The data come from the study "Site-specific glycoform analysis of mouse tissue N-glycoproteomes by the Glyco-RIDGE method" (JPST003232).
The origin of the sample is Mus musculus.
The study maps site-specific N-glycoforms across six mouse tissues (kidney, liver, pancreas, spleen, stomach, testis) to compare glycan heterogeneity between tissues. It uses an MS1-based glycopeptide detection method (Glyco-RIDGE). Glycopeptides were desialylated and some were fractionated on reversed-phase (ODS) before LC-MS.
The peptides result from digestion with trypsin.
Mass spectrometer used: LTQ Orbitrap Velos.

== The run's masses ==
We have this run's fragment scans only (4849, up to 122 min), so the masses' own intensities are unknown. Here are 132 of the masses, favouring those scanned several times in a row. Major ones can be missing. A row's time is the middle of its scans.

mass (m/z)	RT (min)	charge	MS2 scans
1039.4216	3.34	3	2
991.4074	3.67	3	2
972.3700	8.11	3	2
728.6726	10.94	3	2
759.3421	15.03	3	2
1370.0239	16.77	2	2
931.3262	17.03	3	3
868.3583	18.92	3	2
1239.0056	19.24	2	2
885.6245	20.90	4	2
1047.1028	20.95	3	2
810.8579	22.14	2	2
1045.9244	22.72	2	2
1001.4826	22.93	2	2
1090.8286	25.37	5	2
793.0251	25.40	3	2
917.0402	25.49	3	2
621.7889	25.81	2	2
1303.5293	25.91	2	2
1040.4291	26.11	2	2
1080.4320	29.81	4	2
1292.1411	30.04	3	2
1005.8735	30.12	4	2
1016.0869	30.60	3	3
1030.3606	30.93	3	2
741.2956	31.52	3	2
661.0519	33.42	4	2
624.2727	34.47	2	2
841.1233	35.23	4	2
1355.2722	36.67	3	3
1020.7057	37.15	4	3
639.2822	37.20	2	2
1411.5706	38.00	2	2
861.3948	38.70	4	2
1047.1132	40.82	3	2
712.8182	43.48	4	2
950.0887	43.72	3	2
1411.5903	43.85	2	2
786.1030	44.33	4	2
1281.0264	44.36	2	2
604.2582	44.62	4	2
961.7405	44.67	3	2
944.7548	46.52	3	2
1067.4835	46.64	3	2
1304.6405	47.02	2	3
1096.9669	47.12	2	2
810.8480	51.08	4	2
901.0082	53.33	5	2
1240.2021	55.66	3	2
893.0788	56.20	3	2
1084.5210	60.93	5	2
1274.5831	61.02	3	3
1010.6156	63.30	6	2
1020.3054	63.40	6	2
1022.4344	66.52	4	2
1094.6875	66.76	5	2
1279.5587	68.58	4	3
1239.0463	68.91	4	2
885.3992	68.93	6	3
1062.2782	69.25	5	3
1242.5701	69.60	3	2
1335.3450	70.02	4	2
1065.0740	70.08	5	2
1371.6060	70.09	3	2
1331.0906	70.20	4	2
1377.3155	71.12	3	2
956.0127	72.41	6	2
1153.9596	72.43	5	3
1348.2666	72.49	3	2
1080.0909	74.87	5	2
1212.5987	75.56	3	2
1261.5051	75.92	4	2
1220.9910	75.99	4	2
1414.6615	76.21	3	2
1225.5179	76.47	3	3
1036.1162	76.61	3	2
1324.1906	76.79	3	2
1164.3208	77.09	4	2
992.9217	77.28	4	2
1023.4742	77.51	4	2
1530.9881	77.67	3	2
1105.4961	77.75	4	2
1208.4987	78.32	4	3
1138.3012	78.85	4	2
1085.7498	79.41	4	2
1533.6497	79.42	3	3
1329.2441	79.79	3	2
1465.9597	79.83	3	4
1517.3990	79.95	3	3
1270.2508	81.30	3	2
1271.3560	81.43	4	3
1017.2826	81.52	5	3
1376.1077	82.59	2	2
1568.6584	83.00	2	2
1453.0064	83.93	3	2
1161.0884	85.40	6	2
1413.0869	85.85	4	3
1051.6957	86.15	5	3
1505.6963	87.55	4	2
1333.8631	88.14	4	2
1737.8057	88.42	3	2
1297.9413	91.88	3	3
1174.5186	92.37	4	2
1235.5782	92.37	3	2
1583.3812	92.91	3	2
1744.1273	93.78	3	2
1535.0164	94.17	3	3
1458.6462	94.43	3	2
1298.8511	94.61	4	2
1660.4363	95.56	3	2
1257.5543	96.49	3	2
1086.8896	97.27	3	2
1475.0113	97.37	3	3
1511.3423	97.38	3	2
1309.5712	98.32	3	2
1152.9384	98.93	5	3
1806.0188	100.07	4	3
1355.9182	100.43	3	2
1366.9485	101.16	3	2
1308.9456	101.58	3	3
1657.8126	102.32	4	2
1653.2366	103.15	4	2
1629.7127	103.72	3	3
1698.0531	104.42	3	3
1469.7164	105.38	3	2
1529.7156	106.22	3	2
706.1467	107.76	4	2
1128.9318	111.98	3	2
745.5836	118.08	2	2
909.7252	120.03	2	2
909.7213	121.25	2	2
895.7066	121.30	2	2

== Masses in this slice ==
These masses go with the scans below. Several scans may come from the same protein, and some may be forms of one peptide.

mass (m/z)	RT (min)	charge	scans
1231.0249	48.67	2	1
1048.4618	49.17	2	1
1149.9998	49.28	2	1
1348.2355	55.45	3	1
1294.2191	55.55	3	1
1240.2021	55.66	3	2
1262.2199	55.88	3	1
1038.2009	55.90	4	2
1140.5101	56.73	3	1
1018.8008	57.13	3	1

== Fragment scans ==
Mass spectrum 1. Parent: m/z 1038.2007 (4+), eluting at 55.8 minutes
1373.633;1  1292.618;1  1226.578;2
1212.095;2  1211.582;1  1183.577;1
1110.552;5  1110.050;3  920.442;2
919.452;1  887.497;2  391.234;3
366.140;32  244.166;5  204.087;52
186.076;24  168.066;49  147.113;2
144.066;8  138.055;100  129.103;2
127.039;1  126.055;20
Ions assigned:
  138.06 oxonium HexNAc fragment
  204.09 oxonium HexNAc
  168.07 oxonium HexNAc-2H2O
  366.14 oxonium HexHexNAc
  186.08 oxonium HexNAc-H2O
  144.07 oxonium HexNAc fragment
  244.17 y2
  1110.55 Y1^2+ iso1
  391.23 y3
  1110.05 Y1^2+
  887.50 y8
  1226.58 b12
  129.10 y1-18
  147.11 y1
  1292.62 Y3^2+
  1373.63 Y4^2+
  1211.58 Y2^2+
Peptide call: RSNSTPATNEAPQATVFPK with an N-glycan of about 2134 Da, composition not settled
Match confidence: 0.90
Source protein: H-2 class II histocompatibility antigen, A-B alpha chain (H2-Aa, P14434)

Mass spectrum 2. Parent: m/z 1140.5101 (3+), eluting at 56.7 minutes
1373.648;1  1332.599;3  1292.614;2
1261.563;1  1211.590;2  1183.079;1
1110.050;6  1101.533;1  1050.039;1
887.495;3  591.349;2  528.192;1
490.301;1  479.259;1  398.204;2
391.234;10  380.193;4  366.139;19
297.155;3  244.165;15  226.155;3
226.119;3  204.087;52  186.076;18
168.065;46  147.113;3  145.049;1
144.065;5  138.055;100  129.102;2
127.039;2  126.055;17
Ions assigned:
  138.06 oxonium HexNAc fragment
  204.09 oxonium HexNAc
  168.07 oxonium HexNAc-2H2O
  366.14 oxonium HexHexNAc
  186.08 oxonium HexNAc-H2O
  244.17 y2
  391.23 y3
  1110.05 Y1^2+
  144.07 oxonium HexNAc fragment
  887.50 y8
  147.11 y1
  297.16 APQ internal
  226.12 PQ internal
  226.16 y2-18
  129.10 y1-18
  1211.59 Y2^2+
  1292.61 Y3^2+
  398.20 PQAT internal
  591.35 y5
  1183.08 Y1+Fuc^2+
  490.30 y4
  1373.65 Y4^2+
  528.19 oxonium Hex2HexNAc
Peptide call: RSN(+1403.51)STPATNEAPQATVFPK
Match confidence: 0.90
Source protein: H-2 class II histocompatibility antigen, A-B alpha chain (H2-Aa, P14434)

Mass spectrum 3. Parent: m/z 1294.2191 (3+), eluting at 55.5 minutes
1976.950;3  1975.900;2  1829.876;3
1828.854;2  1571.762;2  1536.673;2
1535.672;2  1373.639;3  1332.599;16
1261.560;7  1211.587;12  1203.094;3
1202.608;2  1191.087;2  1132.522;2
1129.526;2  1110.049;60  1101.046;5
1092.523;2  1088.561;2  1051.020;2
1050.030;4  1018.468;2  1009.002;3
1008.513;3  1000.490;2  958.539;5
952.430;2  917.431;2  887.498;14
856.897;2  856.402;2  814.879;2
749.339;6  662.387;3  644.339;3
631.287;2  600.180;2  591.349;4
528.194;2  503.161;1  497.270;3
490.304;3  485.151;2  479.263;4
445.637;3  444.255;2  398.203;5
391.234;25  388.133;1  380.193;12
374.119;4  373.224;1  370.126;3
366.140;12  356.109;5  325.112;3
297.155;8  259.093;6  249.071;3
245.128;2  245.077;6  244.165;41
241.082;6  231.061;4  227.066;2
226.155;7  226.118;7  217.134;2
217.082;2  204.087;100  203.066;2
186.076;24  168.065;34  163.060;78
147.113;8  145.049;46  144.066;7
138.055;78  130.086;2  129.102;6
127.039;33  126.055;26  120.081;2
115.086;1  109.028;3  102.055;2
Ions assigned:
  204.09 oxonium HexNAc
  138.06 oxonium HexNAc fragment
  1110.05 Y1^2+
  244.17 y2
  168.07 oxonium HexNAc-2H2O
  391.23 y3
  186.08 oxonium HexNAc-H2O
  887.50 y8
  1211.59 Y2^2+
  366.14 oxonium HexHexNAc
  147.11 y1
  297.16 APQ internal
  226.12 PQ internal
  144.07 oxonium HexNAc fragment
  226.16 y2-18
  129.10 y1-18
  398.20 PQAT internal
  958.54 y9
  591.35 y5
  662.39 y6
  1373.64 Y4^2+
  1008.51 Y0^2+
  490.30 y4
  644.34 PQATVF internal
  497.27 PQATV internal
  444.26 y8^2+
  102.06 immonium E
  130.09 y1-17
  217.13 FP-28 internal
  120.08 immonium F
  245.13 FP internal
  528.19 oxonium Hex2HexNAc
  1129.53 b11
  373.22 y3-18
Peptide call: RSN(+1864.63)STPATNEAPQATVFPK
Match confidence: 0.90
Source protein: H-2 class II histocompatibility antigen, A-B alpha chain (H2-Aa, P14434)

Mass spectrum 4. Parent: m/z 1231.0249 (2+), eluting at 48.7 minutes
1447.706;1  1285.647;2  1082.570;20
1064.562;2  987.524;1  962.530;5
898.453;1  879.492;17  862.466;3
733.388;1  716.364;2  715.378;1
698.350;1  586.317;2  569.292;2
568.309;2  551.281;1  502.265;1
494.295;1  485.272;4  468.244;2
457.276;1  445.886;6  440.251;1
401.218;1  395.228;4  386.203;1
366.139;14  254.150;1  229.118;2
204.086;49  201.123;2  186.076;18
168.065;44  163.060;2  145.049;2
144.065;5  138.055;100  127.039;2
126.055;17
Ions assigned:
  138.06 oxonium HexNAc fragment
  204.09 oxonium HexNAc
  168.07 oxonium HexNAc-2H2O
  1082.57 Y1
  186.08 oxonium HexNAc-H2O
  879.49 Y0
  366.14 oxonium HexHexNAc
  144.07 oxonium HexNAc fragment
  485.27 b5
  395.23 y3
  586.32 b6
  1285.65 Y2
  569.29 b6-17
  716.36 b7-17
  568.31 b6-18
  201.12 VT internal
  468.24 b5-17
  457.28 a5
  386.20 b4
  715.38 b7-18
  440.25 Y0^2+
  494.30 y4
  733.39 b7
  254.15 b3-18
  1447.71 Y3
Peptide call: LASN(+1581.56)VTFK
Match confidence: 0.90
Source protein: Adhesion G protein-coupled receptor E5 (Adgre5, Q9Z0M6)

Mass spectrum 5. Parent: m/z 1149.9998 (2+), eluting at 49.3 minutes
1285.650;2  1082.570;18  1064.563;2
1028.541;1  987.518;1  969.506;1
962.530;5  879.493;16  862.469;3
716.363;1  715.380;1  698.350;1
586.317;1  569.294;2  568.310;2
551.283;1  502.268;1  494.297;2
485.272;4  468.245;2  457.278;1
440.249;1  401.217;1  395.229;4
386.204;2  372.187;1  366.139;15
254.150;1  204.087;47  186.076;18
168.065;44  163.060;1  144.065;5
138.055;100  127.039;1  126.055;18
Ions assigned:
  138.06 oxonium HexNAc fragment
  204.09 oxonium HexNAc
  168.07 oxonium HexNAc-2H2O
  186.08 oxonium HexNAc-H2O
  1082.57 Y1
  879.49 Y0
  366.14 oxonium HexHexNAc
  144.07 oxonium HexNAc fragment
  395.23 y3
  485.27 b5
  1285.65 Y2
  494.30 y4
  468.25 b5-17
  568.31 b6-18
  569.29 b6-17
  386.20 b4
  586.32 b6
  716.36 b7-17
  715.38 b7-18
  372.19 ASNV internal
  457.28 a5
  440.25 Y0^2+
  254.15 b3-18
Peptide call: LASN(+1419.50)VTFK
Match confidence: 0.90
Source protein: Adhesion G protein-coupled receptor E5 (Adgre5, Q9Z0M6)

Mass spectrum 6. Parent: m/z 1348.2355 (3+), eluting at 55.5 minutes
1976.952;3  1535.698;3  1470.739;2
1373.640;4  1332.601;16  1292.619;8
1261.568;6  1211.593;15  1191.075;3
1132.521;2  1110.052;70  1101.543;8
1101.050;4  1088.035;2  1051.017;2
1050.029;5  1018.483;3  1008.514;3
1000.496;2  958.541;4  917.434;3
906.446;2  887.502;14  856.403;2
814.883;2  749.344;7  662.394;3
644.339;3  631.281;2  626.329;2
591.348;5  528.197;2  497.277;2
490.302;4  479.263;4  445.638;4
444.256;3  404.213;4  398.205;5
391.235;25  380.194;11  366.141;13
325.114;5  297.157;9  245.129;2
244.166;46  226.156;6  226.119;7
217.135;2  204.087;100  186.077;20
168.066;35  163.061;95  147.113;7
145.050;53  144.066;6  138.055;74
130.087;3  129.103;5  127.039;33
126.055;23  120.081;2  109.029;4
Ions assigned:
  204.09 oxonium HexNAc
  138.06 oxonium HexNAc fragment
  1110.05 Y1^2+
  244.17 y2
  168.07 oxonium HexNAc-2H2O
  391.24 y3
  186.08 oxonium HexNAc-H2O
  1211.59 Y2^2+
  887.50 y8
  366.14 oxonium HexHexNAc
  297.16 APQ internal
  1292.62 Y3^2+
  147.11 y1
  226.12 PQ internal
  226.16 y2-18
  144.07 oxonium HexNAc fragment
  129.10 y1-18
  398.21 PQAT internal
  591.35 y5
  958.54 y9
  490.30 y4
  1373.64 Y4^2+
  662.39 y6
  1008.51 Y0^2+
  444.26 y8^2+
  644.34 PQATVF internal
  130.09 y1-17
  1470.74 y14
  497.28 PQATV internal
  528.20 oxonium Hex2HexNAc
  217.14 FP-28 internal
  120.08 immonium F
  245.13 FP internal
Peptide call: RSN(+2026.69)STPATNEAPQATVFPK
Match confidence: 0.90
Source protein: H-2 class II histocompatibility antigen, A-B alpha chain (H2-Aa, P14434)

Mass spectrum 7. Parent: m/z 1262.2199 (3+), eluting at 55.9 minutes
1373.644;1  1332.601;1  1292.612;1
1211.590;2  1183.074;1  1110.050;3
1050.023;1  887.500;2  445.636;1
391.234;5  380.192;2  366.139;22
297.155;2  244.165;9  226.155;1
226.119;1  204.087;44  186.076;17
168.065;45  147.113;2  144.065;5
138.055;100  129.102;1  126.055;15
Ions assigned:
  138.06 oxonium HexNAc fragment
  168.07 oxonium HexNAc-2H2O
  204.09 oxonium HexNAc
  366.14 oxonium HexHexNAc
  186.08 oxonium HexNAc-H2O
  244.17 y2
  391.23 y3
  144.07 oxonium HexNAc fragment
  1110.05 Y1^2+
  887.50 y8
  147.11 y1
  297.16 APQ internal
  1211.59 Y2^2+
  226.16 y2-18
  226.12 PQ internal
  129.10 y1-18
  1292.61 Y3^2+
  1183.07 Y1+Fuc^2+
  1373.64 Y4^2+
Peptide call: RSN(+1768.64)STPATNEAPQATVFPK
Match confidence: 0.90
Source protein: H-2 class II histocompatibility antigen, A-B alpha chain (H2-Aa, P14434)

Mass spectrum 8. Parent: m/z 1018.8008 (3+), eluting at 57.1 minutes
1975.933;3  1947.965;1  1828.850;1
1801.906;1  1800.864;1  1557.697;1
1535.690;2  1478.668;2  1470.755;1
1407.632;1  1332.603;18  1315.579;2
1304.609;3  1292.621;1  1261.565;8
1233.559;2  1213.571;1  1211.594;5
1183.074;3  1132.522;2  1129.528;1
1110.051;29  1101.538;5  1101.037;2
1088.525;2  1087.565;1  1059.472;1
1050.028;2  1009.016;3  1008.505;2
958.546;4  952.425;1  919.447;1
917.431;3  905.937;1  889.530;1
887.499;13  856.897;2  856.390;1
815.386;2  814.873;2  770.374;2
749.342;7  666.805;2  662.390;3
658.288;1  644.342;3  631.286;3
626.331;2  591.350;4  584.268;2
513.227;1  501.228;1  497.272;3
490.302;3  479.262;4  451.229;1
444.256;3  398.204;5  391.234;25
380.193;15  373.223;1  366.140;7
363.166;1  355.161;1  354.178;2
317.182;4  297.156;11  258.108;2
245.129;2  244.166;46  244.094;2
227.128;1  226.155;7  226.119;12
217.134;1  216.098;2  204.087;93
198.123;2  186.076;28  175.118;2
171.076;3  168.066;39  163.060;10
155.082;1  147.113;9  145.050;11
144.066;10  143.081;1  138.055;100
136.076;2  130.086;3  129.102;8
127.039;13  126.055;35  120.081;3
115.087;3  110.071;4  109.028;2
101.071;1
Ions assigned:
  138.06 oxonium HexNAc fragment
  204.09 oxonium HexNAc
  244.17 y2
  168.07 oxonium HexNAc-2H2O
  1110.05 Y1^2+
  186.08 oxonium HexNAc-H2O
  391.23 y3
  887.50 y8
  226.12 PQ internal
  297.16 APQ internal
  144.07 oxonium HexNAc fragment
  147.11 y1
  129.10 y1-18
  366.14 oxonium HexHexNAc
  226.16 y2-18
  398.20 PQAT internal
  1211.59 Y2^2+
  591.35 y5
  958.55 y9
  490.30 y4
  662.39 y6
  130.09 y1-17
  1183.07 Y1+Fuc^2+
  644.34 PQATVF internal
  444.26 y8^2+
  120.08 immonium F
  497.27 PQATV internal
  198.12 PQ-28 internal
  245.13 FP internal
  1008.51 Y0^2+
  244.09 NE internal
  584.27 PATNEA internal
  216.10 TN internal
  101.07 immonium Q
  373.22 y3-18
  513.23 PATNE internal
  1292.62 Y3^2+
  217.13 FP-28 internal
  1129.53 b11
  1087.57 y10
  1470.76 y14
Peptide call: RSN(+1038.38)STPATNEAPQATVFPK
Match confidence: 0.90
Source protein: H-2 class II histocompatibility antigen, A-B alpha chain (H2-Aa, P14434)

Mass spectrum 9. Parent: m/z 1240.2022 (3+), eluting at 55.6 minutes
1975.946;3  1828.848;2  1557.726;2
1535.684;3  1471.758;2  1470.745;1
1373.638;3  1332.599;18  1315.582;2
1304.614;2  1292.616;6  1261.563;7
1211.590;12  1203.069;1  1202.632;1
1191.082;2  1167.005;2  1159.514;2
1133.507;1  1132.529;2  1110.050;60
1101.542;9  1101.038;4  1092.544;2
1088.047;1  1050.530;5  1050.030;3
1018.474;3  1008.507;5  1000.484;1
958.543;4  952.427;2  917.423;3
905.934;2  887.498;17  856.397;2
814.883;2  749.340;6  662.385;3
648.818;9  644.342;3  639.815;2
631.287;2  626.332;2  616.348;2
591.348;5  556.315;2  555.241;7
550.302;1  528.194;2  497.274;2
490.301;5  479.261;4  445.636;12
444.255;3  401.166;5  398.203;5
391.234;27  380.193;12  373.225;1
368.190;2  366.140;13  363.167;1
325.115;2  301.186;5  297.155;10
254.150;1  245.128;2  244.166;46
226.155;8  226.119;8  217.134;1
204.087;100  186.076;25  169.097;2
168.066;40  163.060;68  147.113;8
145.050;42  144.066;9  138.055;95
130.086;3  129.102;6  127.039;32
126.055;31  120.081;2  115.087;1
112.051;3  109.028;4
Ions assigned:
  204.09 oxonium HexNAc
  138.06 oxonium HexNAc fragment
  1110.05 Y1^2+
  244.17 y2
  168.07 oxonium HexNAc-2H2O
  391.23 y3
  186.08 oxonium HexNAc-H2O
  887.50 y8
  366.14 oxonium HexHexNAc
  1211.59 Y2^2+
  297.16 APQ internal
  144.07 oxonium HexNAc fragment
  226.12 PQ internal
  147.11 y1
  226.16 y2-18
  129.10 y1-18
  1292.62 Y3^2+
  591.35 y5
  1008.51 Y0^2+
  398.20 PQAT internal
  490.30 y4
  958.54 y9
  644.34 PQATVF internal
  444.26 y8^2+
  130.09 y1-17
  662.39 y6
  1373.64 Y4^2+
  120.08 immonium F
  497.27 PQATV internal
  169.10 PA internal
  245.13 FP internal
  528.19 oxonium Hex2HexNAc
  368.19 APQA internal
  1471.76 y14 iso1
  1470.75 y14
  217.13 FP-28 internal
  373.23 y3-18
Peptide call: RSN(+1702.58)STPATNEAPQATVFPK
Match confidence: 0.90
Source protein: H-2 class II histocompatibility antigen, A-B alpha chain (H2-Aa, P14434)

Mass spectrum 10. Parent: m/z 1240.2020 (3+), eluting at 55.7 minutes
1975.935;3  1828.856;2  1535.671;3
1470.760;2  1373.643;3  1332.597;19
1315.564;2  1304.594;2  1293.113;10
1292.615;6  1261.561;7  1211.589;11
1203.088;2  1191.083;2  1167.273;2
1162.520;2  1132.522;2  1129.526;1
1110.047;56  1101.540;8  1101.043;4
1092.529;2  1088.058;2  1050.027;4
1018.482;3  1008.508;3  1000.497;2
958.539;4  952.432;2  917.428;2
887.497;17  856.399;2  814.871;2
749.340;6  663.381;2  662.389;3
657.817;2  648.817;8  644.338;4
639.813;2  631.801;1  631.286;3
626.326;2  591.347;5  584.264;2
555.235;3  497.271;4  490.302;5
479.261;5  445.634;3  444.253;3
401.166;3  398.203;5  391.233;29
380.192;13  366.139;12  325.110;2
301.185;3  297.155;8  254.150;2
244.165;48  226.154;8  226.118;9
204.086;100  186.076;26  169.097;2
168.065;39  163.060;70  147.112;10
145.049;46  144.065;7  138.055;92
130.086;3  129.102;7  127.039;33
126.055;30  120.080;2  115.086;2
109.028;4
Ions assigned:
  204.09 oxonium HexNAc
  138.06 oxonium HexNAc fragment
  1110.05 Y1^2+
  244.17 y2
  168.07 oxonium HexNAc-2H2O
  391.23 y3
  186.08 oxonium HexNAc-H2O
  887.50 y8
  366.14 oxonium HexHexNAc
  1211.59 Y2^2+
  1293.11 Y3^2+ iso1
  147.11 y1
  226.12 PQ internal
  297.16 APQ internal
  226.15 y2-18
  144.07 oxonium HexNAc fragment
  129.10 y1-18
  1292.62 Y3^2+
  398.20 PQAT internal
  591.35 y5
  490.30 y4
  958.54 y9
  644.34 PQATVF internal
  497.27 PQATV internal
  1373.64 Y4^2+
  662.39 y6
  1008.51 Y0^2+
  130.09 y1-17
  444.25 y8^2+
  1470.76 y14
  120.08 immonium F
  584.26 PATNEA internal
  169.10 PA internal
  1129.53 b11
Peptide call: RSN(+1702.58)STPATNEAPQATVFPK
Match confidence: 0.90
Source protein: H-2 class II histocompatibility antigen, A-B alpha chain (H2-Aa, P14434)

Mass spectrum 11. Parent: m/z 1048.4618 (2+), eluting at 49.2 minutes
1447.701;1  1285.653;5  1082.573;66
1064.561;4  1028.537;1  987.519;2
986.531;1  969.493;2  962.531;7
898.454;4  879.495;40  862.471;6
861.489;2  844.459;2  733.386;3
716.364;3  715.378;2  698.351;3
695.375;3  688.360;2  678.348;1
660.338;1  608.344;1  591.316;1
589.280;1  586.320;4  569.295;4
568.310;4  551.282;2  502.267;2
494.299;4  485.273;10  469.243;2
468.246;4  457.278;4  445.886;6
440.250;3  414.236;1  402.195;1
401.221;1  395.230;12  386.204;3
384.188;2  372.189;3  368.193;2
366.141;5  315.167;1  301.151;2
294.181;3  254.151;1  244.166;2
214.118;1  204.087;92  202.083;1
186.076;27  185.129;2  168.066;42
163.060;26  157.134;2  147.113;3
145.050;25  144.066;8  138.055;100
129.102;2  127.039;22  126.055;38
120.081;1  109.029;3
Ions assigned:
  138.06 oxonium HexNAc fragment
  204.09 oxonium HexNAc
  1082.57 Y1
  168.07 oxonium HexNAc-2H2O
  879.50 Y0
  186.08 oxonium HexNAc-H2O
  395.23 y3
  485.27 b5
  144.07 oxonium HexNAc fragment
  366.14 oxonium HexHexNAc
  1285.65 Y2
  494.30 y4
  586.32 b6
  569.30 b6-17
  568.31 b6-18
  457.28 a5
  468.25 b5-17
  386.20 b4
  716.36 b7-17
  440.25 Y0^2+
  733.39 b7
  294.18 y2
  147.11 y1
  695.38 y6
  372.19 ASNV internal
  715.38 b7-18
  185.13 b2
  301.15 SNV internal
  129.10 y1-18
  157.13 a2
  368.19 b4-18
  244.17 a3
  608.34 y5
  214.12 NV internal
  678.35 y6-17
  1447.70 Y3
  254.15 b3-18
  202.08 SN internal
  315.17 NVT internal
  591.32 y5-17
  120.08 immonium F
Peptide call: LASN(+1216.42)VTFK
Match confidence: 0.90
Source protein: Adhesion G protein-coupled receptor E5 (Adgre5, Q9Z0M6)

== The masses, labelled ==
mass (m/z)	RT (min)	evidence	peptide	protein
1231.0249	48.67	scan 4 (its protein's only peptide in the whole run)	LASN(+1581.56)VTFK	Adgre5 (rests on one peptide)
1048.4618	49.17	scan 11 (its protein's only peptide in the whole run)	LASN(+1216.42)VTFK	Adgre5 (rests on one peptide)
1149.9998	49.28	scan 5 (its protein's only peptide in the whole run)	LASN(+1419.50)VTFK	Adgre5 (rests on one peptide)
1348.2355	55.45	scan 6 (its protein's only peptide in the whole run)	RSN(+2026.69)STPATNEAPQATVFPK	H2-Aa (rests on one peptide)
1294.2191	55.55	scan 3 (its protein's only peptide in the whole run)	RSN(+1864.63)STPATNEAPQATVFPK	H2-Aa (rests on one peptide)
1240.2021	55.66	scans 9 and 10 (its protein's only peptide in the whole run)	RSN(+1702.58)STPATNEAPQATVFPK	H2-Aa (rests on one peptide)
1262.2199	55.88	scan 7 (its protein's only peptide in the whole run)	RSN(+1768.64)STPATNEAPQATVFPK	H2-Aa (rests on one peptide)
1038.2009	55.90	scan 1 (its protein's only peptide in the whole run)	RSNSTPATNEAPQATVFPK carrying about 2134 Da of N-glycan of unsettled composition	H2-Aa (rests on one peptide)
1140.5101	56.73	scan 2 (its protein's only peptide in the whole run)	RSN(+1403.51)STPATNEAPQATVFPK	H2-Aa (rests on one peptide)
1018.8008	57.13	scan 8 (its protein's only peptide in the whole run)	RSN(+1038.38)STPATNEAPQATVFPK	H2-Aa (rests on one peptide)